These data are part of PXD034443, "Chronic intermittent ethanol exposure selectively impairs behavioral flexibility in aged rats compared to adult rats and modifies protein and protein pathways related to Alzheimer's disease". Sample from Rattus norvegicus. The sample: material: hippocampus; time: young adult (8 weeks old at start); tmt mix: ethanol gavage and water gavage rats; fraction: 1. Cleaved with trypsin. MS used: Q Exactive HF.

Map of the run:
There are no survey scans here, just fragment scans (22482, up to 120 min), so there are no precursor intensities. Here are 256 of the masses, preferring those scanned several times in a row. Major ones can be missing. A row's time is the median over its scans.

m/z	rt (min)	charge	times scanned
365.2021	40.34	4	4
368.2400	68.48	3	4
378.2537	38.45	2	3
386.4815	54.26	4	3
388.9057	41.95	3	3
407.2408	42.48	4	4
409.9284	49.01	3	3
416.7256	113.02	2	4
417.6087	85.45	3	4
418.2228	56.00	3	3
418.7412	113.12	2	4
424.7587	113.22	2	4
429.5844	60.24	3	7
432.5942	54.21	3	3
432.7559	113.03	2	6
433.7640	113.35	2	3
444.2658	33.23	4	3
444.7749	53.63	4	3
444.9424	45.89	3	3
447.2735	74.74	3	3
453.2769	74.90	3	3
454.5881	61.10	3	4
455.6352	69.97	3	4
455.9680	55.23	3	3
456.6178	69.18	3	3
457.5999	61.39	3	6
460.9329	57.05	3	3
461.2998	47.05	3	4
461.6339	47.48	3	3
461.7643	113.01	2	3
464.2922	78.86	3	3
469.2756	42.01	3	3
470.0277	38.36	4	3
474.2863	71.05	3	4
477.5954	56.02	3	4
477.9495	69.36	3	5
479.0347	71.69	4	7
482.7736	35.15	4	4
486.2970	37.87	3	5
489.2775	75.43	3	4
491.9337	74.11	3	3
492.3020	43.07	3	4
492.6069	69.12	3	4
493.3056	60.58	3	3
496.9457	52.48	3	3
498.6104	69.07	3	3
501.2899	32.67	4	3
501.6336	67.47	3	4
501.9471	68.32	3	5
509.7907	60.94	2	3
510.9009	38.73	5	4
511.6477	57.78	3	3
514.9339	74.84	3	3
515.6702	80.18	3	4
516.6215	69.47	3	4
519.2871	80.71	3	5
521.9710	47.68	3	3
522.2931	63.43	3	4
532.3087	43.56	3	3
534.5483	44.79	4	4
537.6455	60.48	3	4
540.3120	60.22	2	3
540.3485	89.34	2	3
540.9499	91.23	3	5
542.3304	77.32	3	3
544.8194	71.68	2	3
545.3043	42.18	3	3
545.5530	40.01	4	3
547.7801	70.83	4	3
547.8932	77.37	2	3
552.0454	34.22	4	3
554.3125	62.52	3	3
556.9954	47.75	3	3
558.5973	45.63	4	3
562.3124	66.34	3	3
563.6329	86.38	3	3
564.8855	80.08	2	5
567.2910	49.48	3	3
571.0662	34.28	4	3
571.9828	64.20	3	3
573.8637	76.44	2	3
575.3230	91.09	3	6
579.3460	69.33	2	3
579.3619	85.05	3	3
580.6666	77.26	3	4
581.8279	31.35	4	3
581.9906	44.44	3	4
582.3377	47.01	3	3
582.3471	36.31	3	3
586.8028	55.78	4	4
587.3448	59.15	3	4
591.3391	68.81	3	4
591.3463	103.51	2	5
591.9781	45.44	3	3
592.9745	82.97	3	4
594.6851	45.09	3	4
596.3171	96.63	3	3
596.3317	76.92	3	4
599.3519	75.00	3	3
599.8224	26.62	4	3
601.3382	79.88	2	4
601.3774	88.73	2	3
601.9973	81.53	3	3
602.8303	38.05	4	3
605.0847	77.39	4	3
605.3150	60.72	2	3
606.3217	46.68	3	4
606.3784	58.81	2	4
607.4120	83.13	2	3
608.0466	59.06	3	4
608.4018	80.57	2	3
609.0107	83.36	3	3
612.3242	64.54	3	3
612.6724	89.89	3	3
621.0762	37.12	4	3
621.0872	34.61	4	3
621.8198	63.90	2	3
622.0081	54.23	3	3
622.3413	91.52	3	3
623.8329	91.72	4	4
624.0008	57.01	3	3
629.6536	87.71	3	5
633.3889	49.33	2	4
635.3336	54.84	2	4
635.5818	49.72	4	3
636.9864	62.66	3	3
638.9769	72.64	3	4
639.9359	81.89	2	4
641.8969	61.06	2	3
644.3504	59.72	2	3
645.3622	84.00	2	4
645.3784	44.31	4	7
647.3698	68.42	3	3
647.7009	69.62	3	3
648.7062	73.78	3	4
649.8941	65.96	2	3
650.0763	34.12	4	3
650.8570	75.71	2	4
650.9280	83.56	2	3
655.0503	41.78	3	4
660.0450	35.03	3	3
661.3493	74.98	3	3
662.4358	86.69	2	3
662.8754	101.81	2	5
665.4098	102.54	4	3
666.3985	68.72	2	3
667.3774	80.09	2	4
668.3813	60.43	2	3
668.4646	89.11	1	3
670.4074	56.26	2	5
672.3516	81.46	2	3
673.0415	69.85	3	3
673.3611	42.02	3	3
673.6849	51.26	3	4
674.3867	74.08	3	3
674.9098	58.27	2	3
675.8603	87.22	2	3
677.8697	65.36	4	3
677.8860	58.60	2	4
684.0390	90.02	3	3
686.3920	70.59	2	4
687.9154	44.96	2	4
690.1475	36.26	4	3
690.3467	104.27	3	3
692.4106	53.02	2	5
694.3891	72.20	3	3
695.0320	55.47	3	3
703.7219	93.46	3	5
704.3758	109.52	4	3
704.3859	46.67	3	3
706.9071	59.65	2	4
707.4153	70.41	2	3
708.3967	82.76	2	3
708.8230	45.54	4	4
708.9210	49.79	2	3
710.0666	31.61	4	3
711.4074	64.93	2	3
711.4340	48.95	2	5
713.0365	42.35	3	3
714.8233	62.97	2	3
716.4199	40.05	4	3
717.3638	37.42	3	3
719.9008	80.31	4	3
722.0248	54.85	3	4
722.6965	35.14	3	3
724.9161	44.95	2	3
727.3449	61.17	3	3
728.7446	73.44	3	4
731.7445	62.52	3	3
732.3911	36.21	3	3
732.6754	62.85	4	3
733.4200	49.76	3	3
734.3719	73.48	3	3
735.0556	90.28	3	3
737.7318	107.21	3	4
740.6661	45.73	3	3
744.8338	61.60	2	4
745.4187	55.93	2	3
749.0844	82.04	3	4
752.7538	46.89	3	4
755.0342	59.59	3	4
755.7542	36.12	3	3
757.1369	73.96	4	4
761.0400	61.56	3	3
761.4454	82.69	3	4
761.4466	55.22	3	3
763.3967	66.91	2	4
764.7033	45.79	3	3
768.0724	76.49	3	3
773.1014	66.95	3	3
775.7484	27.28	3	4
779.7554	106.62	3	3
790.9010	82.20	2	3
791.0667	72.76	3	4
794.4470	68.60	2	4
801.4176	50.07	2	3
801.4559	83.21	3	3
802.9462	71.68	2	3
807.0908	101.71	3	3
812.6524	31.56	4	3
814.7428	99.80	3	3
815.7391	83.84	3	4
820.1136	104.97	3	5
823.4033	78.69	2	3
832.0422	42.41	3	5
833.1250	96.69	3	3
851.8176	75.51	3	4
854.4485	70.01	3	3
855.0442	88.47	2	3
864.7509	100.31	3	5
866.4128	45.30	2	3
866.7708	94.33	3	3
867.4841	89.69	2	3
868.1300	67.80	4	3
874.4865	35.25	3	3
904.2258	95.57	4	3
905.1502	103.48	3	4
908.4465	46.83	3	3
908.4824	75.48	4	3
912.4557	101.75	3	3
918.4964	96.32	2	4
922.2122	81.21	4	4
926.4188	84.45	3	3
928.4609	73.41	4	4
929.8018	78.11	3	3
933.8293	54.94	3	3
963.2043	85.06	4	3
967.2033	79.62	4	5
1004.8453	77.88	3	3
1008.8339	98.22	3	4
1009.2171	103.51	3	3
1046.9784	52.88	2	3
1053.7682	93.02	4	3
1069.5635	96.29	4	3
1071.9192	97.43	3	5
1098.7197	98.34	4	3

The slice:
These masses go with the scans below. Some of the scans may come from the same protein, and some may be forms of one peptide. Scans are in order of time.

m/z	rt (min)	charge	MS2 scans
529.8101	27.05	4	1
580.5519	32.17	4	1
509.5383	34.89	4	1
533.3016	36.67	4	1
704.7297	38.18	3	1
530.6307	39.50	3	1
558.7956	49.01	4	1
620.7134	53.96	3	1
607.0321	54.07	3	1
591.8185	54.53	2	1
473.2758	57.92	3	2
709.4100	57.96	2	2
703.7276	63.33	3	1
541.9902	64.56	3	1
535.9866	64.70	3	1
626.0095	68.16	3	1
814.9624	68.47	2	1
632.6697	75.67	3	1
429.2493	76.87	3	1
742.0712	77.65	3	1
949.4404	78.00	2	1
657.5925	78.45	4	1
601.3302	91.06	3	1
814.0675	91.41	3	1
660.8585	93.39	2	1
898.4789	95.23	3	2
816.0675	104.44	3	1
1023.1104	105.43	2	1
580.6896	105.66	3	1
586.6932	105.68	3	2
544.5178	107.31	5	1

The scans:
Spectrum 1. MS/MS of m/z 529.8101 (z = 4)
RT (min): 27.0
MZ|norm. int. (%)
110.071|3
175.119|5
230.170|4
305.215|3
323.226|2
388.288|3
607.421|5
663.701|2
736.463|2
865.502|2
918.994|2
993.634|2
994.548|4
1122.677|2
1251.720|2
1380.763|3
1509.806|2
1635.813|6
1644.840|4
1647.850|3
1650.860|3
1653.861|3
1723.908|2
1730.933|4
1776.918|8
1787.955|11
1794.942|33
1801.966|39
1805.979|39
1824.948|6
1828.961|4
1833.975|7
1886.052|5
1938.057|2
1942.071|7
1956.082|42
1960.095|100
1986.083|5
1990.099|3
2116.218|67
Labelled peaks:
175.12,y1 +R
607.42,y2 +K[+304.2071]
736.46,y3 +E
865.50,y4 +E
994.55,y5 +E
993.63,b3 +[+304.2071]-K[+304.2071]QQ
1122.68,b4 +E
1251.72,b5 +E
1380.76,b6 +E
1509.81,b7 +E
2116.22,precursor
305.22,intact tag
Candidate sequences:
1) [+304.2071]-K[+304.2071]QQEEEEK[+304.2071]R (90%)
Protein: MAP7 domain-containing protein 2 (Map7d2, D4A4L4)

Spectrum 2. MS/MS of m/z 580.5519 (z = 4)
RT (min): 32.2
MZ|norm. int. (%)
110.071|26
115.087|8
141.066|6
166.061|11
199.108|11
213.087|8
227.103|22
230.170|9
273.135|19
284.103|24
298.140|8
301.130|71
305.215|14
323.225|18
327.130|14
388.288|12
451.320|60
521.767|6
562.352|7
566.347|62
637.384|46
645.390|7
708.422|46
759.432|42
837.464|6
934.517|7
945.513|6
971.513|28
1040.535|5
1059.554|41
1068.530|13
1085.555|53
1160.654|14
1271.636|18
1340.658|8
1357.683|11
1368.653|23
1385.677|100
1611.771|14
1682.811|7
Labelled peaks:
451.32,y1 +K[+304.2071]
566.35,y2 +D
637.38,y3 +A
708.42,y4 +A
837.46,y5 +E
934.52,y6 +P
301.13,b2 +YH
945.51,b5 +PDK[+304.2071]
1059.55,b6 +N
1271.64,b8 +PD
1385.68,b9 +N
1611.77,b11 +PE
1682.81,b12 +A
521.77,b6-NH3++
1368.65,b9-NH3
273.14,a2
1357.68,a9
199.11,int PE-CO
213.09,int PD
227.10,int PE
298.14,int PEA
327.13,int NPD
645.39,int PDK[+304.2071]
759.43,int PDK[+304.2071]N
971.51,int PDK[+304.2071]NPD
110.07,immonium H
305.22,intact tag
Candidate sequences:
1) YHPDK[+304.2071]NPDNPEAADK[+304.2071] (99%)
Protein: DnaJ homolog subfamily C member 5 (Dnajc5, P60905)

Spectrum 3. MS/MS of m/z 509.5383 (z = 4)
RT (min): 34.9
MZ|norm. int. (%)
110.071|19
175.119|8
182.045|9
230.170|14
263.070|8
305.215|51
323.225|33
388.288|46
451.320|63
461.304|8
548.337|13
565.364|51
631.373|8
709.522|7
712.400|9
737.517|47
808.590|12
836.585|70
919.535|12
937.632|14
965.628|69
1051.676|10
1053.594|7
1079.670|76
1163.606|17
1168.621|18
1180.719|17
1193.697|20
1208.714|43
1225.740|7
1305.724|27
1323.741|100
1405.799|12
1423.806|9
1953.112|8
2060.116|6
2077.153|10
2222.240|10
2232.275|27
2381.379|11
Labelled peaks:
451.32,y1 +K[+304.2071]
565.36,y2 +N
712.40,y3 +M[+15.9949]
737.52,b1 +[+304.2071]-K[+304.2071]
836.59,b2 +V
965.63,b3 +E
1079.67,b4 +N
1208.71,b5 +E
1323.74,b6 +D
548.34,y2-NH3
1305.72,b6-H2O
709.52,a1
808.59,a2
937.63,a3
1051.68,a4
1180.72,a5
263.07,int DM[+15.9949]
305.22,intact tag
Candidate sequences:
1) [+304.2071]-K[+304.2071]VENEDM[+15.9949]NK[+304.2071] (99%)
Protein: Septin-2 (Septin2, Q91Y81)

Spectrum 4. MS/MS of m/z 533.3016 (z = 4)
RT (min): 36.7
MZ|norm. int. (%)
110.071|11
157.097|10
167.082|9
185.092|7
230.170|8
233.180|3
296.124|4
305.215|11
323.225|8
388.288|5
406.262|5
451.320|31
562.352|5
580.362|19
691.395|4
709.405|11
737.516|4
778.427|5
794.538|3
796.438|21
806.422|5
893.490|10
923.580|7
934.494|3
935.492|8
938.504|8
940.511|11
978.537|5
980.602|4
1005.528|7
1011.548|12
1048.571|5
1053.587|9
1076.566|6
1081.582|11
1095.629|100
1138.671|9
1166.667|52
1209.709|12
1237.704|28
Labelled peaks:
451.32,y1 +K[+304.2071]
580.36,y2 +E
709.41,y3 +E
796.44,y4 +S
893.49,y5 +P
737.52,b1 +[+304.2071]-K[+304.2071]
794.54,b2 +G
923.58,b3 +E
980.60,b4 +G
1095.63,b5 +D
1166.67,b6 +A
1237.70,b7 +A
562.35,y2-H2O
691.40,y3-H2O
778.43,y4-H2O
1138.67,a6
1209.71,a7
157.10,int PS-CO
167.08,int PS-H2O
185.09,int PS
305.22,intact tag
Candidate sequences:
1) [+304.2071]-K[+304.2071]GEGDAAPSEEK[+304.2071] (99%)
Protein: Neuromodulin (Gap43, P07936)

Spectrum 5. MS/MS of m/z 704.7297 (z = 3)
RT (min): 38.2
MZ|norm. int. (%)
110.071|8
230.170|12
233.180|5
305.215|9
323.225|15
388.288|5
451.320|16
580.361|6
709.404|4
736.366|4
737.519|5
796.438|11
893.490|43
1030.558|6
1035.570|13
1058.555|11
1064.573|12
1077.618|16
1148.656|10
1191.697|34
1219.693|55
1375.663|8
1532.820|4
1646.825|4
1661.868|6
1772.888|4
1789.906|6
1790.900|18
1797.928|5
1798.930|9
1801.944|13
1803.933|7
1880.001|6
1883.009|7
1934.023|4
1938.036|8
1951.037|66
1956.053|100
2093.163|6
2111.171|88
Labelled peaks:
451.32,y1 +K[+304.2071]
580.36,y2 +E
709.40,y3 +E
796.44,y4 +S
893.49,y5 +P
1035.57,y7 +AA
1375.66,y11
737.52,b1 +[+304.2071]-K[+304.2071]
1077.62,b5
1148.66,b6 +A
1219.69,b7 +A
1532.82,b10 +PSE
1661.87,b11 +E
1191.70,a7
305.22,intact tag
Candidate sequences:
1) [+304.2071]-K[+304.2071]GEGD[-18.0106]AAPSEEK[+304.2071] (45%)
2) [+304.2071]-K[+304.2071]GE[-18.0106]GDAAPSEEK[+304.2071] (40%)
Protein: Neuromodulin (Gap43, P07936)

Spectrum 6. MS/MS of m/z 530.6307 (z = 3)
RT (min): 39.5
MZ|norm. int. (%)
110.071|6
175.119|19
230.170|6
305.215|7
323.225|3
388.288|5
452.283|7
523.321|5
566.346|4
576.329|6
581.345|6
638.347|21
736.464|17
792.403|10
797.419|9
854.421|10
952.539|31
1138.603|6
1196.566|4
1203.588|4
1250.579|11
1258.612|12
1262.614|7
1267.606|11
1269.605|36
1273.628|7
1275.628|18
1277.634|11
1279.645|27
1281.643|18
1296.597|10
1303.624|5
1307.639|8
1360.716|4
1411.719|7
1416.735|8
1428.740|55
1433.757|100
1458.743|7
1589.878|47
Labelled peaks:
175.12,y1 +R
736.46,y3 +K[+304.2071]E
952.54,y5 +TD
1138.60,y7 +AD
452.28,b1 +[+304.2071]-F
523.32,b2 +A
638.35,b3 +D
854.42,b5 +TD
1589.88,precursor
305.22,intact tag
Candidate sequences:
1) [+304.2071]-FADTDK[+304.2071]ER (99%)
Protein: CUGBP Elav-like family member 4 (Celf4, A0A8I5ZKE7)

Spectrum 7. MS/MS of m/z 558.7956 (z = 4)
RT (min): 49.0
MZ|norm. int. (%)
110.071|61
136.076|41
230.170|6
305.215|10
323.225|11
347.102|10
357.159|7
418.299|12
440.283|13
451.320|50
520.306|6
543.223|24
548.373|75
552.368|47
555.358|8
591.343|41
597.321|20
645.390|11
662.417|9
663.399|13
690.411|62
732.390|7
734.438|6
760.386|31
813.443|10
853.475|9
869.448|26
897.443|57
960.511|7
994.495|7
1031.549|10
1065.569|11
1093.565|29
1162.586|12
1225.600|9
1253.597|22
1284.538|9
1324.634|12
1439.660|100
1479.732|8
Labelled peaks:
451.32,y1 +K[+304.2071]
552.37,y2 +T
597.32,b2 +[+304.2071]-YE
760.39,b3 +Y
897.44,b4 +H
994.50,b5 +P
1093.57,b6 +V
1253.60,b7 +C[+57.0215]
1324.63,b8 +A
1439.66,b9 +D
662.42,y3-H2O
663.40,y3-NH3
440.28,a1
732.39,a3
869.45,a4
1065.57,a6
1225.60,a7
347.10,int C[+57.0215]AD
357.16,int PVC[+57.0215]
543.22,int PVC[+57.0215]AD
110.07,immonium H
136.08,immonium Y
305.22,intact tag
Candidate sequences:
1) [+304.2071]-YEYHPVC[+57.0215]ADLQTK[+304.2071] (99%)
Protein: Coiled-coil-helix-coiled-coil-helix domain containing 3 (Chchd3, A0A8I6AD55)

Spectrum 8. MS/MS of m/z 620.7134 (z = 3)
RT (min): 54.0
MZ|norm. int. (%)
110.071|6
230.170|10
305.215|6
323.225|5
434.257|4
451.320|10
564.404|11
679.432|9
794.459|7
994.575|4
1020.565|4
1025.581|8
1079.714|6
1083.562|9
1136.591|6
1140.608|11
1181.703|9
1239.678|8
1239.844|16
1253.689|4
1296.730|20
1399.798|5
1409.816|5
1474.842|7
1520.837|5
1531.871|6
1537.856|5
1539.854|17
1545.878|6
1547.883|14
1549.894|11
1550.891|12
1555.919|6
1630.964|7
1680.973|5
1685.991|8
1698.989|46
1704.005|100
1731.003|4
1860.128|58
Labelled peaks:
451.32,y1 +K[+304.2071]
564.40,y2 +L
679.43,y3 +D
794.46,y4 +D
994.58,y6 +TV
434.26,b1 +[+304.2071]-E
1181.70,b5
1296.73,b6 +D
1409.82,b7 +L
1860.13,precursor
305.22,intact tag
Candidate sequences:
1) [+304.2071]-EK[+304.2071]TVDDLK[+304.2071] (99%)
Protein: Protein Shroom2 (Shroom2, Q7TP36)

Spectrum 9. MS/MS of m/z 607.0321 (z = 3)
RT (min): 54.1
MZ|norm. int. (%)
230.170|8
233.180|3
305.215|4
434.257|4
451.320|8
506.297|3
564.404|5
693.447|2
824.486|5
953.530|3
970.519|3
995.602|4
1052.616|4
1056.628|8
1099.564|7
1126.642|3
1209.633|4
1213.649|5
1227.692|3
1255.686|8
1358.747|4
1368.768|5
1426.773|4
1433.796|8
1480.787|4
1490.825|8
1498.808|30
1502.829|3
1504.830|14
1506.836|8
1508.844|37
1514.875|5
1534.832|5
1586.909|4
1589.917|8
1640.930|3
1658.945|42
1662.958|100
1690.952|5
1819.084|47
Labelled peaks:
451.32,y1 +K[+304.2071]
564.40,y2 +L
693.45,y3 +E
824.49,y4 +M
953.53,y5 +E
434.26,b1 +[+304.2071]-E
995.60,b3 +K[+304.2071]E
1126.64,b4 +M
1255.69,b5 +E
1368.77,b6 +L
1227.69,a5
1819.08,precursor
305.22,intact tag
Candidate sequences:
1) [+304.2071]-EK[+304.2071]EMELK[+304.2071] (90%)
Protein: Homer protein homolog 2 (Homer2, O88801)

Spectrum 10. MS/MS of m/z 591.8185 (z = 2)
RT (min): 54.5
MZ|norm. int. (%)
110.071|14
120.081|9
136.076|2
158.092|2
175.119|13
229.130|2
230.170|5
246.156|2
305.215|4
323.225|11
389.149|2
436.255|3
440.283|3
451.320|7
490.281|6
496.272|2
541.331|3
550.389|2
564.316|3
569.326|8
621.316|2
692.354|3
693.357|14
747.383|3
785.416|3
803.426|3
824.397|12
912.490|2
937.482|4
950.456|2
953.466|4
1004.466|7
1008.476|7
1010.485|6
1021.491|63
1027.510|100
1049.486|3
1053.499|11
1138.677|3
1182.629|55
Labelled peaks:
175.12,y1 +R
246.16,y2 +A
490.28,y4 +MI
747.38,y6 +QE
436.26,b1 +[+304.2071]-M
564.32,b2 +Q
693.36,b3 +E
824.40,b4 +M
937.48,b5 +I
158.09,y1-NH3
229.13,y2-NH3
1182.63,precursor
305.22,intact tag
Candidate sequences:
1) [+304.2071]-MQEMIAR (99%)
Protein: Septin-2 (Septin2, Q91Y81)

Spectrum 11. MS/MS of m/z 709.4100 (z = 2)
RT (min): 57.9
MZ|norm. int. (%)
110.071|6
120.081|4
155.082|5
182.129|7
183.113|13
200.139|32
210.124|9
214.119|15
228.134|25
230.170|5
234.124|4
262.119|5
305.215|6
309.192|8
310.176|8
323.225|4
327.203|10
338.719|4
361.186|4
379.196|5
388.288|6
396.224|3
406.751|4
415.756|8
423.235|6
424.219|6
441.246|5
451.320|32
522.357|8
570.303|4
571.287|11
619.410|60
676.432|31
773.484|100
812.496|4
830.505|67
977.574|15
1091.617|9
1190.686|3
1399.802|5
Labelled peaks:
451.32,y1 +K[+304.2071]
522.36,y2 +A
619.41,y3 +P
676.43,y4 +G
773.48,y5 +P
830.51,y6 +G
415.76,y6++
977.57,y7 +F
1091.62,y8 +N
1190.69,y9 +V
228.13,b2 +QV
327.20,b3 +V
441.25,b4 +N
210.12,b2-H2O
309.19,b3-H2O
310.18,b3-NH3
423.24,b4-H2O
424.22,b4-NH3
570.30,b5-H2O
571.29,b5-NH3
200.14,a2
155.08,int GP
214.12,int VN
234.12,int NF-CO
262.12,int NF
361.19,int VNF
120.08,immonium F
305.22,intact tag
Candidate sequences:
1) QVVNFGPGPAK[+304.2071] (99%)
Protein: Phosphoserine aminotransferase (Psat1, A0A0G2KAC0)

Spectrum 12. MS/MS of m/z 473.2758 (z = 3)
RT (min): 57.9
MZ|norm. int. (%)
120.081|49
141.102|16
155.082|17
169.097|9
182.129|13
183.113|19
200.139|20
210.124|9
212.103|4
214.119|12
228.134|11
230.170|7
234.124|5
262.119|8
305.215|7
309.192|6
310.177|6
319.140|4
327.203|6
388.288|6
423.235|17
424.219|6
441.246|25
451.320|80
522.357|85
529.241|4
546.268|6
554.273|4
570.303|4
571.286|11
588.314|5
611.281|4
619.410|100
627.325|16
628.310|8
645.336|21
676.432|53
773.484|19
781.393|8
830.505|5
The same neutral mass as scan 11, in a different charge state and at about the same time. The peaks in common include that scan's b3, b4, y1, y2, y3, y4, y5 and y6.
Labelled peaks:
451.32,y1 +K[+304.2071]
522.36,y2 +A
619.41,y3 +P
676.43,y4 +G
773.48,y5 +P
830.51,y6 +G
228.13,b2 +QV
327.20,b3 +V
441.25,b4 +N
588.31,b5 +F
645.34,b6 +G
210.12,b2-H2O
309.19,b3-H2O
310.18,b3-NH3
423.24,b4-H2O
424.22,b4-NH3
570.30,b5-H2O
571.29,b5-NH3
627.33,b6-H2O
628.31,b6-NH3
781.39,b8-H2O
200.14,a2
141.10,int PA-CO
155.08,int GP
169.10,int PA
212.10,int GPG
214.12,int VN
234.12,int NF-CO
262.12,int NF
319.14,int NFG
120.08,immonium F
305.22,intact tag
Candidate sequences:
1) QVVNFGPGPAK[+304.2071] (99%)
Protein: Phosphoserine aminotransferase (Psat1, A0A0G2KAC0)

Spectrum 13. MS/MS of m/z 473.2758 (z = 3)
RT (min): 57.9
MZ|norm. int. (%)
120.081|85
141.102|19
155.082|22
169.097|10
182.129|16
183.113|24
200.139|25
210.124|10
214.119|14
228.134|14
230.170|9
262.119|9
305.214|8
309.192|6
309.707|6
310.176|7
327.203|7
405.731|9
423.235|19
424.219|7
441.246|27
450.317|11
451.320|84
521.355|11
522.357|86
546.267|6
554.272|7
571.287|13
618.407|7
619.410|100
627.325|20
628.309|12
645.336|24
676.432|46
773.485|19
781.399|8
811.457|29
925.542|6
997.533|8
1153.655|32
The same precursor as scan 12 and at about the same time. Shared peaks include that scan's b3, b4, b6, y1, y2, y3, y4 and y5.
Labelled peaks:
451.32,y1 +K[+304.2071]
522.36,y2 +A
619.41,y3 +P
676.43,y4 +G
773.49,y5 +P
228.13,b2 +QV
327.20,b3 +V
441.25,b4 +N
645.34,b6 +FG
210.12,b2-H2O
309.19,b3-H2O
310.18,b3-NH3
423.24,b4-H2O
424.22,b4-NH3
571.29,b5-NH3
627.33,b6-H2O
628.31,b6-NH3
781.40,b8-H2O
200.14,a2
141.10,int PA-CO
155.08,int GP
169.10,int PA
214.12,int VN
262.12,int NF
120.08,immonium F
305.21,intact tag
Candidate sequences:
1) QVVNFGPGPAK[+304.2071] (99%)
Protein: Phosphoserine aminotransferase (Psat1, A0A0G2KAC0)

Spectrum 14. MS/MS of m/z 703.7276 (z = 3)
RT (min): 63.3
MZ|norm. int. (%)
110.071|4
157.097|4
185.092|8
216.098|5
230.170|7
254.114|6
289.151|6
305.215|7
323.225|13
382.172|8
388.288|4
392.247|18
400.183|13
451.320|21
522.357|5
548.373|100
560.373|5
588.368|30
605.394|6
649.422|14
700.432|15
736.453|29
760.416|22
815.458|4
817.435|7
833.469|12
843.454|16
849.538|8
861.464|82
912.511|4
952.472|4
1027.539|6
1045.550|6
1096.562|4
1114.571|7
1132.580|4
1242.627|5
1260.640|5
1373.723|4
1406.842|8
Labelled peaks:
451.32,y1 +K[+304.2071]
548.37,y2 +P
649.42,y3 +T
736.45,y4 +S
849.54,y5 +L
392.25,b1 +[+304.2071]-S
588.37,b3 +PV
760.42,b5 +N[+0.9840]G
861.46,b6 +T
1045.55,b8 +PS
1132.58,b9 +S
1260.64,b10 +Q
1373.72,b11 +L
843.45,b6-H2O
1027.54,b8-H2O
1114.57,b9-H2O
1242.63,b10-H2O
560.37,a3
833.47,a6
157.10,int PS-CO
185.09,int PS
216.10,int SQ
400.18,int PSSQ
305.22,intact tag
Candidate sequences:
1) [+304.2071]-SPVN[+0.9840]GTPSSQLSTPK[+304.2071] (95%)
Protein: Serine/threonine-protein kinase DCLK2 (Dclk2, Q5MPA9)

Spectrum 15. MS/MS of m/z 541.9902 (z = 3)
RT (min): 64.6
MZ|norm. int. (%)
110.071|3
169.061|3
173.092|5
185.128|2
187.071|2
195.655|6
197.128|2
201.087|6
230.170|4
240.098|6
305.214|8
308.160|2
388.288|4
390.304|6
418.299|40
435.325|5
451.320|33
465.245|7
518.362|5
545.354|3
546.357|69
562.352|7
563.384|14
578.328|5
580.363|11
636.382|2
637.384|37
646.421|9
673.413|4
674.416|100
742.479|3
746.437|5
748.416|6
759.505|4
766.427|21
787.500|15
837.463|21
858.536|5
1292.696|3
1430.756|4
Labelled peaks:
451.32,y1 +K[+304.2071]
580.36,y2 +E
637.38,y3 +G
766.43,y4 +E
837.46,y5 +A
418.30,b1 +[+304.2071]-I
546.36,b2 +Q
674.42,b3 +Q
787.50,b4 +I
858.54,b5 +A
562.35,y2-H2O
748.42,y4-H2O
390.30,a1
518.36,a2
646.42,a3
759.51,a4
169.06,int EG-H2O
173.09,int AE-CO
185.13,int IA
187.07,int EG
201.09,int AE
305.21,intact tag
Candidate sequences:
1) [+304.2071]-IQQIAEGEK[+304.2071] (99%)
Protein: Flotillin-2 (Flot2, Q9Z2S9)

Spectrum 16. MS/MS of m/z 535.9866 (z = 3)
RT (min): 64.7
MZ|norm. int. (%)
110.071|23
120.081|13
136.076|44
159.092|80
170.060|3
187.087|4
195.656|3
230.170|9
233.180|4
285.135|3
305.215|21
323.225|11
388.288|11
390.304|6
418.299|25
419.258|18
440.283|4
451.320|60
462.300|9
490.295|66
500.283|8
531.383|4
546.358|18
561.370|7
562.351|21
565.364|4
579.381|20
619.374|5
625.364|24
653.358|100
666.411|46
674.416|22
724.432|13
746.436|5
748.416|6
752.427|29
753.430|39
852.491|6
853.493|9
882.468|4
Relative to scan 15, this peptide measures about 18.01 Da lighter. Recurring here: that scan's b1, b2, b3 and y1. Moved by the same mass: scan 15's y2 to 562.35, y3 to 619.37, y4 to 748.42.
Labelled peaks:
451.32,y1 +K[+304.2071]
562.35,y2 +E[-18.0106]
619.37,y3 +G
748.42,y4 +E
418.30,b1 +[+304.2071]-I
546.36,b2 +Q
674.42,b3 +Q
390.30,a1
305.22,intact tag
Candidate sequences:
1) [+304.2071]-IQQIAEGE[-18.0106]K[+304.2071] (85%)
Protein: Flotillin-2 (Flot2, Q9Z2S9)

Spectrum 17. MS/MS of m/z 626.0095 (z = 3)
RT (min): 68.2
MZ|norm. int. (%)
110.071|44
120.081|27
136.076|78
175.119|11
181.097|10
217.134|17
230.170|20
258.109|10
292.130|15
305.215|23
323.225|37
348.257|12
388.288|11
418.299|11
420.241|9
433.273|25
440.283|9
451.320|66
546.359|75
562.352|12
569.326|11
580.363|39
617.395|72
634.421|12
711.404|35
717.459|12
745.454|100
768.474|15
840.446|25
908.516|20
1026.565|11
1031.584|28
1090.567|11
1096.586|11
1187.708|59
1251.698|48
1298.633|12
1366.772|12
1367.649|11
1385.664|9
Labelled peaks:
451.32,y1 +K[+304.2071]
580.36,y2 +E
711.40,y3 +M
840.45,y4 +E
433.27,b2 +[+304.2071]-GA
546.36,b3 +L
617.40,b4 +A
745.45,b5 +Q
908.52,b6 +Y
562.35,y2-H2O
717.46,a5
258.11,int QE
292.13,int QY
136.08,immonium Y
305.22,intact tag
Candidate sequences:
1) [+304.2071]-GALAQYQEMEK[+304.2071] (99%)
Protein: BBSome complex member BBS4 (Bbs4, A0A8I6AHB5)

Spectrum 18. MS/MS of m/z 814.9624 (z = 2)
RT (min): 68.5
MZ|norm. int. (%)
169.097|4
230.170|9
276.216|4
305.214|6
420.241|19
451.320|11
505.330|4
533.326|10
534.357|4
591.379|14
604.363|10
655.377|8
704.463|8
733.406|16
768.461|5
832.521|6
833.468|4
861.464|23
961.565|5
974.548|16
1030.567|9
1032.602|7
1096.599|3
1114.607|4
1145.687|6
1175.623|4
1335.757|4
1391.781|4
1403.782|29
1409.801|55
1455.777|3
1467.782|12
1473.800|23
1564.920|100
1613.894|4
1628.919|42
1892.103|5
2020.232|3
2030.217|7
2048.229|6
Labelled peaks:
451.32,y1 +K[+304.2071]
655.38,y3 +GM[+15.9949]
768.46,y4 +L
1096.60,y7 +AEQ
420.24,b1 +[+304.2071]-D
533.33,b2 +I
604.36,b3 +A
733.41,b4 +E
861.46,b5 +Q
974.55,b6 +L
534.36,y2-CH4SO
591.38,y3-CH4SO
704.46,y4-CH4SO
832.52,y5-CH4SO
961.57,y6-CH4SO
1032.60,y7-CH4SO
1145.69,y8-CH4SO
1114.61,b8-CH4SO
505.33,a2
833.47,a5
1628.92,precursor
305.21,intact tag
Candidate sequences:
1) [+304.2071]-DIAEQLGM[+15.9949]K[+304.2071] (99%)
Protein: NADH dehydrogenase [ubiquinone] 1 alpha subcomplex subunit 10, mitochondrial (Ndufa10, Q561S0)

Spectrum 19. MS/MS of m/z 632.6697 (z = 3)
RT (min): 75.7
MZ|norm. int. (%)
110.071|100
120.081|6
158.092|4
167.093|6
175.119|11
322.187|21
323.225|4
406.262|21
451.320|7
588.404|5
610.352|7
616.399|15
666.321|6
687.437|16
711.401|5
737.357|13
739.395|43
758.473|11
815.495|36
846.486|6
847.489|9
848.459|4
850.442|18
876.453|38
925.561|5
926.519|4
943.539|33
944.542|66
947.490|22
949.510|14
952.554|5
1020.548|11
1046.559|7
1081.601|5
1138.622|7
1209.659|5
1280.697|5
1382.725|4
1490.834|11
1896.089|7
Labelled peaks:
175.12,y1 +R
322.19,y2 +F
666.32,y6
737.36,y7 +A
850.44,y8 +L
949.51,y9 +V
1020.55,y10 +A
610.35,b3 +[+304.2071]-GTF
739.40,b4 +E
876.45,b5 +H
947.49,b6 +A
1046.56,b7 +V
158.09,y1-NH3
711.40,a4
848.46,a5
110.07,immonium H
120.08,immonium F
Candidate sequences:
1) [+304.2071]-GTFEHAVLAAGTDFR (95%)
Protein: Pre-mRNA-processing factor 39 (Prpf39, D4A5S9)

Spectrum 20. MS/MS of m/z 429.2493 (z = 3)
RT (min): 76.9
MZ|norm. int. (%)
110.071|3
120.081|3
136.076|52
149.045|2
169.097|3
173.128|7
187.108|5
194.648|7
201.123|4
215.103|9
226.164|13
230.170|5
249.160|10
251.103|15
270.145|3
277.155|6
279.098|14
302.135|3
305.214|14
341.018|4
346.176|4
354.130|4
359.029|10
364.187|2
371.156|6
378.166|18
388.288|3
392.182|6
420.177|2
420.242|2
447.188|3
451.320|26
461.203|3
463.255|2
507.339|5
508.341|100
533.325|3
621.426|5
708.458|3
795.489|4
Labelled peaks:
451.32,y1 +K[+304.2071]
226.16,y1++
508.34,y2 +G
621.43,y3 +L
708.46,y4 +S
795.49,y5 +S
215.10,b2 +VD
378.17,b3 +Y
187.11,a2
173.13,int LS-CO
201.12,int LS
249.16,int YL-CO
251.10,int DY-CO
277.16,int YL
279.10,int DY
346.18,int YLS-H2O
364.19,int YLS
392.18,int DYL
136.08,immonium Y
305.21,intact tag
Candidate sequences:
1) VDYLSSLGK[+304.2071] (99%)
Protein: Flotillin-2 (Flot2, Q9Z2S9)

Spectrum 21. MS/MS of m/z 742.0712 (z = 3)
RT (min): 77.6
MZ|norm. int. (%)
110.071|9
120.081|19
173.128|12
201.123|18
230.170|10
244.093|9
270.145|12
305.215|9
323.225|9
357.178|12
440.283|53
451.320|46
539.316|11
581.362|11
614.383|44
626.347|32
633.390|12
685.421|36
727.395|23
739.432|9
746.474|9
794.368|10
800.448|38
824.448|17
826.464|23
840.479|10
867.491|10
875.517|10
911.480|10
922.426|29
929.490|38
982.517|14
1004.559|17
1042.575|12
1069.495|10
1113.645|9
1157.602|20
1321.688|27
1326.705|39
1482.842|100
Labelled peaks:
451.32,y1 +K[+304.2071]
614.38,y2 +Y
685.42,y3 +A
800.45,y4 +D
929.49,y5 +E
1042.58,y6 +I
1157.60,y7 +D
826.46,b5
911.48,y5-H2O
357.18,int LQD
305.22,intact tag
Candidate sequences:
1) [+304.2071]-VTSAYLQDIEDAYK[+304.2071] (99%)
Protein: NADH dehydrogenase [ubiquinone] 1 alpha subcomplex subunit 10, mitochondrial (Ndufa10, Q561S0)

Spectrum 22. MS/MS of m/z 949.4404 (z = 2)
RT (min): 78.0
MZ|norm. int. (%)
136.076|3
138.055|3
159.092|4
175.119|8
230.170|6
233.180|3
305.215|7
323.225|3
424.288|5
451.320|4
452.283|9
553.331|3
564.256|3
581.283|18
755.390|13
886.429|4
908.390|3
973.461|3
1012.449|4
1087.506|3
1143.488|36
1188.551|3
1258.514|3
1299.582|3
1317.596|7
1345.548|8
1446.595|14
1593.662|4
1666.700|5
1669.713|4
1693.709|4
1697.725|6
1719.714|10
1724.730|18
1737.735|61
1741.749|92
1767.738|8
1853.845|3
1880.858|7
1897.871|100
Labelled peaks:
175.12,y1 +R
581.28,y4 +WGY
1012.45,y8
1143.49,y9 +M
1258.51,y10 +D
1345.55,y11 +S
1446.60,y12 +T
452.28,b1 +[+304.2071]-F
553.33,b2 +T
755.39,b4 +SD
886.43,b5 +M
973.46,b6 +S
1087.51,b7 +N
1188.55,b8 +T
1317.60,b9 +E
564.26,y4-NH3
908.39,y7-NH3
1299.58,b9-H2O
424.29,a1
1897.87,precursor
136.08,immonium Y
159.09,immonium W
305.22,intact tag
Candidate sequences:
1) [+304.2071]-FTSDMSNTEWGYR (99%)
Protein: Zinc finger ZZ-type and EF-hand domain containing 1 (Zzef1, D3ZG78)

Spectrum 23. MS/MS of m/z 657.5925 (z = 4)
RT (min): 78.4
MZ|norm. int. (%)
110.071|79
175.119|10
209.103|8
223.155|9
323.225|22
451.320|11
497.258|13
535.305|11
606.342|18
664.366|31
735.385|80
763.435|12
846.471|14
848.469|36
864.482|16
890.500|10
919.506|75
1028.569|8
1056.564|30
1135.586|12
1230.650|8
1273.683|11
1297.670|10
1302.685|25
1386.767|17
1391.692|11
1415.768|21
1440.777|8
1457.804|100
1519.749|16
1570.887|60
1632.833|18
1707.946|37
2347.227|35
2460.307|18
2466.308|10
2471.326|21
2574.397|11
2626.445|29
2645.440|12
Labelled peaks:
175.12,y1 +R
1391.69,y8
1519.75,y9 +Q
1632.83,y10 +L
664.37,b3 +[+304.2071]-MLD
763.44,b4 +V
864.48,b5 +T
846.47,b5-H2O
110.07,immonium H
Candidate sequences:
1) [+304.2071]-MLDVTMLQEEK[+304.2071]EEHMR (99%)
Protein: Son of sevenless homolog 1 (Drosophila) (Sos1, A6H9Q3)

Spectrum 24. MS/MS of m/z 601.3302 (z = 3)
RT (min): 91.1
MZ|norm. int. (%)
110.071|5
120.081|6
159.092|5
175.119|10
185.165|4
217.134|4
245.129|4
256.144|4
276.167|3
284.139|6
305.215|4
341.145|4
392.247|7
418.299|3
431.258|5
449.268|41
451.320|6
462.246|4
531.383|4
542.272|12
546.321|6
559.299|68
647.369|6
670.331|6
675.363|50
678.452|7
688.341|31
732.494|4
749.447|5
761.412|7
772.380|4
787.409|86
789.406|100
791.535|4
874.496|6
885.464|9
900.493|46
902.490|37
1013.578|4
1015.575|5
Labelled peaks:
175.12,y1 +R
276.17,y2 +T
462.25,y3 +W
559.30,y4 +P
688.34,y5 +E
787.41,y6 +V
900.49,y7 +L
1013.58,y8 +L
392.25,b1 +[+304.2071]-S
449.27,b2 +G
546.32,b3 +P
675.36,b4 +E
789.41,b5 +N
902.49,b6 +L
1015.58,b7 +L
542.27,y4-NH3
670.33,y5-H2O
431.26,b2-H2O
772.38,b5-NH3
885.46,b6-NH3
647.37,a4
761.41,a5
874.50,a6
256.14,int PW-CO
284.14,int PW
341.15,int PEN
159.09,immonium W
305.22,intact tag
Candidate sequences:
1) [+304.2071]-SGPENLLVEPWTR (99%)
Protein: Zinc finger ZZ-type and EF-hand domain containing 1 (Zzef1, D3ZG78)

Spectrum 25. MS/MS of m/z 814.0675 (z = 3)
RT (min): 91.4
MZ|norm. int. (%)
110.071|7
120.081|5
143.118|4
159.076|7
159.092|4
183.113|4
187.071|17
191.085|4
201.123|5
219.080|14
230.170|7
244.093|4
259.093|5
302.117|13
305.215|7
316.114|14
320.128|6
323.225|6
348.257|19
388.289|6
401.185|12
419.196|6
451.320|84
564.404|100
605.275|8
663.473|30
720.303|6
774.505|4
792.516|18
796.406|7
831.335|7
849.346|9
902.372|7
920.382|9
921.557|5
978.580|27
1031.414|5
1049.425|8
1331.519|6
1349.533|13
Labelled peaks:
451.32,y1 +K[+304.2071]
564.40,y2 +L
663.47,y3 +V
792.52,y4 +E
921.56,y5 +E
978.58,y6 +G
219.08,b2 +M[+15.9949]A
320.13,b3 +T
419.20,b4 +V
605.28,b5 +W
720.30,b6 +D
849.35,b7 +E
920.38,b8 +A
1049.43,b9 +E
1349.53,b12 +QDG
774.51,y4-H2O
302.12,b3-H2O
401.19,b4-H2O
831.34,b7-H2O
902.37,b8-H2O
1031.41,b9-H2O
1331.52,b12-H2O
191.09,a2
159.08,int GE-CO
183.11,int TV-H2O
187.07,int GE
201.12,int TV
244.09,int QD
259.09,int EE
316.11,int DEA
159.09,immonium W
305.22,intact tag
Candidate sequences:
1) M[+15.9949]ATVWDEAEQDGIGEEVLK[+304.2071] (99%)
Protein: 26S proteasome regulatory subunit 6A (Psmc3, Q63569)

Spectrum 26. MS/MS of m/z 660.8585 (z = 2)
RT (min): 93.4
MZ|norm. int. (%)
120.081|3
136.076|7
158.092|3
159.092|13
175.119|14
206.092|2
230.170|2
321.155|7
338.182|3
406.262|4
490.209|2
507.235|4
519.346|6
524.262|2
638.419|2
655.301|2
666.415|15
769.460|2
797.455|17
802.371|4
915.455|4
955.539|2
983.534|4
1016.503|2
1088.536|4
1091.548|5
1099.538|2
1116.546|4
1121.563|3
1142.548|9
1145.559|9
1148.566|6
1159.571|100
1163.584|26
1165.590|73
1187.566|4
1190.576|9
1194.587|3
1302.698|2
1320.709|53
Labelled peaks:
175.12,y1 +R
338.18,y2 +Y
524.26,y3 +W
655.30,y4 +M
802.37,y5 +F
915.46,y6 +I
406.26,b1 +[+304.2071]-T
519.35,b2 +I
666.42,b3 +F
797.46,b4 +M
983.53,b5 +W
158.09,y1-NH3
321.16,y2-NH3
507.24,y3-NH3
638.42,a3
769.46,a4
955.54,a5
1320.71,precursor
120.08,immonium F
136.08,immonium Y
159.09,immonium W
Candidate sequences:
1) [+304.2071]-TIFMWYR (99%)
Protein: 4-aminobutyrate aminotransferase, mitochondrial (Abat, P50554)

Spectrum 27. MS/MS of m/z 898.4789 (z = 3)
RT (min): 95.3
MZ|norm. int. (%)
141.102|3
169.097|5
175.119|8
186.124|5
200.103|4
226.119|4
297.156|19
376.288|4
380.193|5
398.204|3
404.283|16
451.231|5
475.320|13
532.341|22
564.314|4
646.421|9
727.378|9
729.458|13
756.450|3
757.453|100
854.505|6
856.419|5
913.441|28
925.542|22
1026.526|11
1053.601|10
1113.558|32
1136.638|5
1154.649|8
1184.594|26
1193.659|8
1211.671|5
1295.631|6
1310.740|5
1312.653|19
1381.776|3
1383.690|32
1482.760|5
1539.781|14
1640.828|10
Labelled peaks:
175.12,y1 +R
451.23,y3 +FE
226.12,y3++
564.31,y4 +L
727.38,y5 +Y
856.42,y6 +E
913.44,y7 +G
1026.53,y8 +L
1113.56,y9 +S
1184.59,y10 +A
1312.65,y11 +Q
1383.69,y12 +A
1482.76,y13 +V
1539.78,y14 +G
1640.83,y15 +T
404.28,b1 +[+304.2071]-V
475.32,b2 +A
532.34,b3 +G
757.45,b5 +PQ
854.51,b6 +P
925.54,b7 +A
1053.60,b8 +Q
1154.65,b9 +T
1211.67,b10 +G
1310.74,b11 +V
1381.78,b12 +A
1295.63,y11-NH3
1136.64,b9-H2O
1193.66,b10-H2O
376.29,a1
729.46,a5
141.10,int PA-CO
169.10,int PA
200.10,int AQ
297.16,int QPA
380.19,int GPQP
398.20,int PAQT
Candidate sequences:
1) [+304.2071]-VAGPQPAQTGVAQASLGEYLFER (99%)
Protein: Ferritin light chain 1 (Ftl1, P02793) (or a close relative)

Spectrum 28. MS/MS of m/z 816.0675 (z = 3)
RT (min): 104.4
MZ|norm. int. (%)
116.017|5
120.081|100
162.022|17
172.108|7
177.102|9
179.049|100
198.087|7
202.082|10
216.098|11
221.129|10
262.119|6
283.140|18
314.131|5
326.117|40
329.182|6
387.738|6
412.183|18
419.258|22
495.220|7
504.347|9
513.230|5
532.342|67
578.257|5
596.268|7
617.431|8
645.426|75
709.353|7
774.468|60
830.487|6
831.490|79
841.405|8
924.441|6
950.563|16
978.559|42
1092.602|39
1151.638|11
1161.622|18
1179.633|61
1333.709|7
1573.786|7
Labelled peaks:
179.05,y1 +C[+57.0215]
326.12,y2 +F
419.26,b1 +[+304.2071]-N
532.34,b2 +L
645.43,b3 +I
774.47,b4 +E
831.49,b5 +G
978.56,b6 +F
1092.60,b7 +N
1179.63,b8 +S
1333.71,b10 +PG
1161.62,b8-H2O
1573.79,b12-NH3
504.35,a2
617.43,a3
950.56,a6
1151.64,a8
198.09,int NT-H2O
202.08,int NS
216.10,int NT
262.12,int FN
283.14,int PGQ
329.18,int TLN
412.18,int PGQE
513.23,int PGQET
120.08,immonium F
Candidate sequences:
1) [+304.2071]-NLIEGFNSPGQETTLNTFC[+57.0215] (99%)
Protein: MAP7 domain-containing protein 2 (Map7d2, D4A4L4)

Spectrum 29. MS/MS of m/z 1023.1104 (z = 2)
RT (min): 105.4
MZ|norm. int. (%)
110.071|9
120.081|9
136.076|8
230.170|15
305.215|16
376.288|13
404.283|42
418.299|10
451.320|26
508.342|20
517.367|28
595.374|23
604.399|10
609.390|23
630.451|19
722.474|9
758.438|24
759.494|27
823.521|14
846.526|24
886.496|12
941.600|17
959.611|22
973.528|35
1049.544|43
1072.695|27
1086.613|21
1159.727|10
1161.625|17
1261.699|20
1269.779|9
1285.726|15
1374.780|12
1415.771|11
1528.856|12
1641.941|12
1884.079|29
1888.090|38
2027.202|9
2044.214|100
Labelled peaks:
451.32,y1 +K[+304.2071]
508.34,y2 +G
595.37,y3 +S
758.44,y4 +Y
886.50,y5 +Q
973.53,y6 +S
1086.61,y7 +L
1415.77,y10 +ESL
1528.86,y11 +L
1641.94,y12 +I
404.28,b1 +[+304.2071]-V
517.37,b2 +I
630.45,b3 +L
759.49,b4 +E
846.53,b5 +S
959.61,b6 +L
1072.70,b7 +L
1159.73,b8 +S
941.60,b6-H2O
1269.78,b9-H2O
376.29,a1
136.08,immonium Y
305.22,intact tag
Candidate sequences:
1) [+304.2071]-VILESLLSQYSGK[+304.2071] (99%)
Protein: Zinc finger ZZ-type and EF-hand domain containing 1 (Zzef1, D3ZG78)

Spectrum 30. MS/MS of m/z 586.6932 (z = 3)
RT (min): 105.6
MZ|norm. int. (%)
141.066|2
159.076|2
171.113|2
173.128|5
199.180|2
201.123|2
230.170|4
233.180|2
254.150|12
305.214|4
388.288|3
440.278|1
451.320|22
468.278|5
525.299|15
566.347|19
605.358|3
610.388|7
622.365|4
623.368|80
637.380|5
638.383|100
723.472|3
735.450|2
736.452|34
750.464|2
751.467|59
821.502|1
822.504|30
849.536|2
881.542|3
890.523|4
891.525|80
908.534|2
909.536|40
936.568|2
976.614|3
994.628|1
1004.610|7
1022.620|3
Labelled peaks:
451.32,y1 +K[+304.2071]
566.35,y2 +D
623.37,y3 +G
736.45,y4 +L
849.54,y5 +I
936.57,y6 +S
468.28,b1 +[+304.2071]-Y
525.30,b2 +G
638.38,b3 +L
751.47,b4 +L
822.50,b5 +A
909.54,b6 +S
1022.62,b7 +I
605.36,y3-H2O
891.53,b6-H2O
1004.61,b7-H2O
440.28,a1
610.39,a3
723.47,a4
881.54,a6
994.63,a7
141.07,int AS-H2O
159.08,int AS
171.11,int GL
173.13,int SI-CO
201.12,int SI
305.21,intact tag
Candidate sequences:
1) [+304.2071]-YGLLASILGDK[+304.2071] (99%)
Protein: NADH dehydrogenase [ubiquinone] 1 alpha subcomplex subunit 10, mitochondrial (Ndufa10, Q561S0)

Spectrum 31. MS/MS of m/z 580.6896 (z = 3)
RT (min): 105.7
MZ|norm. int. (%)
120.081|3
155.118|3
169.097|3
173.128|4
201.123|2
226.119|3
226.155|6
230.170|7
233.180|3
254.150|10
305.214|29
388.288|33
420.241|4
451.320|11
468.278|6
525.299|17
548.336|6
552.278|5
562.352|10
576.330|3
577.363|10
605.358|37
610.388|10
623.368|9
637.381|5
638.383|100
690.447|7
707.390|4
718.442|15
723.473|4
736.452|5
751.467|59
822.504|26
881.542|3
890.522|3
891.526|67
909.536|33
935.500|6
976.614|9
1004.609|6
Labelled peaks: no assignments
Candidate sequences: unidentified

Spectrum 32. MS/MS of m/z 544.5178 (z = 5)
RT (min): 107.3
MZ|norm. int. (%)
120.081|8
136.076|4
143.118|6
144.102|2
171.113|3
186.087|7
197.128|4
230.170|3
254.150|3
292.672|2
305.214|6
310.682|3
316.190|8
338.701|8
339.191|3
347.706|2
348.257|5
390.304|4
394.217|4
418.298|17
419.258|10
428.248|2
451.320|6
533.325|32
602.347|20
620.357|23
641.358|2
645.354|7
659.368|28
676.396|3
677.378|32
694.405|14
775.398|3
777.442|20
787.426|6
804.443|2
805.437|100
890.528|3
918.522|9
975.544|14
Labelled peaks:
451.32,y1 +K[+304.2071]
694.41,y4 +GGE
347.71,y4++
418.30,b1 +[+304.2071]-L
805.44,b6
918.52,b7 +L
620.36,y3-NH3
310.68,y3-NH3++
676.40,y4-H2O
677.38,y4-NH3
338.70,y4-H2O++
339.19,y4-NH3++
787.43,b6-H2O
390.30,a1
777.44,a6
890.53,a7
143.12,int GL-CO
171.11,int GL
305.21,intact tag
Candidate sequences:
1) [+304.2071]-LGSGEGLIIVK[+304.2071]M[+15.9949]N[+0.9840]SGGEK[+304.2071] (25%)
2) [+304.2071]-LGSGEGLIIVK[+304.2071]M[+15.9949]NSGGEK[+304.2071] at M+1 (20%)
Protein: Rap guanine nucleotide exchange factor 4 (Rapgef4, Q9Z1C7), if the peptide is right

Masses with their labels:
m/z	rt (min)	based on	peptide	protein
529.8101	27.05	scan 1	[+304.2071]-K[+304.2071]QQEEEEK[+304.2071]R	Map7d2
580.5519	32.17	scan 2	YHPDK[+304.2071]NPDNPEAADK[+304.2071]	Dnajc5
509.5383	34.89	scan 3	[+304.2071]-K[+304.2071]VENEDM[+15.9949]NK[+304.2071]	Septin2
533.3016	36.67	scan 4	[+304.2071]-K[+304.2071]GEGDAAPSEEK[+304.2071]	Gap43
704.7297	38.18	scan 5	[+304.2071]-K[+304.2071]GEGD[-18.0106]AAPSEEK[+304.2071] (site uncertain)	Gap43
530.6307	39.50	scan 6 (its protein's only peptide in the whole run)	[+304.2071]-FADTDK[+304.2071]ER	Celf4 (rests on one peptide)
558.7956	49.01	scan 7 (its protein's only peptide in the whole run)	[+304.2071]-YEYHPVC[+57.0215]ADLQTK[+304.2071]	Chchd3 (rests on one peptide)
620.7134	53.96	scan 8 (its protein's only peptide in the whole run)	[+304.2071]-EK[+304.2071]TVDDLK[+304.2071]	Shroom2 (rests on one peptide)
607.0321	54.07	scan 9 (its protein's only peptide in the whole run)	[+304.2071]-EK[+304.2071]EMELK[+304.2071]	Homer2 (rests on one peptide)
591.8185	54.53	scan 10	[+304.2071]-MQEMIAR	Septin2
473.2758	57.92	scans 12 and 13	QVVNFGPGPAK[+304.2071]	Psat1
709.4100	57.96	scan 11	QVVNFGPGPAK[+304.2071]	Psat1
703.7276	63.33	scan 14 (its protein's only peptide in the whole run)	[+304.2071]-SPVN[+0.9840]GTPSSQLSTPK[+304.2071]	Dclk2 (rests on one peptide)
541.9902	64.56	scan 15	[+304.2071]-IQQIAEGEK[+304.2071]	Flot2
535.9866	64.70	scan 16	[+304.2071]-IQQIAEGE[-18.0106]K[+304.2071]	Flot2
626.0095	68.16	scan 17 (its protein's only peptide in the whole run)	[+304.2071]-GALAQYQEMEK[+304.2071]	Bbs4 (rests on one peptide)
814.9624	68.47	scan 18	[+304.2071]-DIAEQLGM[+15.9949]K[+304.2071]	Ndufa10
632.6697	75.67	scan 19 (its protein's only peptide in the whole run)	[+304.2071]-GTFEHAVLAAGTDFR	Prpf39 (rests on one peptide)
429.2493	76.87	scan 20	VDYLSSLGK[+304.2071]	Flot2
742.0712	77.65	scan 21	[+304.2071]-VTSAYLQDIEDAYK[+304.2071]	Ndufa10
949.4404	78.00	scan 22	[+304.2071]-FTSDMSNTEWGYR	Zzef1
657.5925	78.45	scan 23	[+304.2071]-MLDVTMLQEEK[+304.2071]EEHMR	Sos1
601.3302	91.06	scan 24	[+304.2071]-SGPENLLVEPWTR	Zzef1
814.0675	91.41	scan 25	M[+15.9949]ATVWDEAEQDGIGEEVLK[+304.2071]	Psmc3
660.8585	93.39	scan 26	[+304.2071]-TIFMWYR	Abat
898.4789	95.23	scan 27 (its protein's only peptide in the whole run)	[+304.2071]-VAGPQPAQTGVAQASLGEYLFER	Ftl1 (or a close relative) (rests on one peptide)
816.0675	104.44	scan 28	[+304.2071]-NLIEGFNSPGQETTLNTFC[+57.0215]	Map7d2
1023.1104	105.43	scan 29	[+304.2071]-VILESLLSQYSGK[+304.2071]	Zzef1
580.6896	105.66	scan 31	unknown	-
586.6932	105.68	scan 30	[+304.2071]-YGLLASILGDK[+304.2071]	Ndufa10
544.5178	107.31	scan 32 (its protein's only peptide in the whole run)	[+304.2071]-LGSGEGLIIVK[+304.2071]M[+15.9949]N[+0.9840]SGGEK[+304.2071] (only a guess)	Rapgef4, if the peptide is right (rests on one peptide)

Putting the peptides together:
- Scans 1 and 28: 2 peptides of MAP7 domain-containing protein 2 (Map7d2, D4A4L4). These scans cover residues 488-496 and 745-763 of its 763 residues.
- Scans 3 and 10: 2 peptides of Septin-2 (Septin2, Q91Y81). These scans cover residues 310-318 and 332-338 of its 361 residues.
- Scans 15, 16 and 20: 2 peptides of Flotillin-2 (Flot2, Q9Z2S9). These scans cover residues 161-169 and 297-305 of its 428 residues.
- Scans 18, 21 and 30: 3 peptides of NADH dehydrogenase [ubiquinone] 1 alpha subcomplex subunit 10, mitochondrial (Ndufa10, Q561S0). These scans cover residues 38-48, 76-84 and 229-242 of its 355 residues.
- Scans 22, 24 and 29: 3 peptides of Zinc finger ZZ-type and EF-hand domain containing 1 (Zzef1, D3ZG78). These scans cover residues 544-556, 1007-1019 and 2783-2795 of its 2965 residues.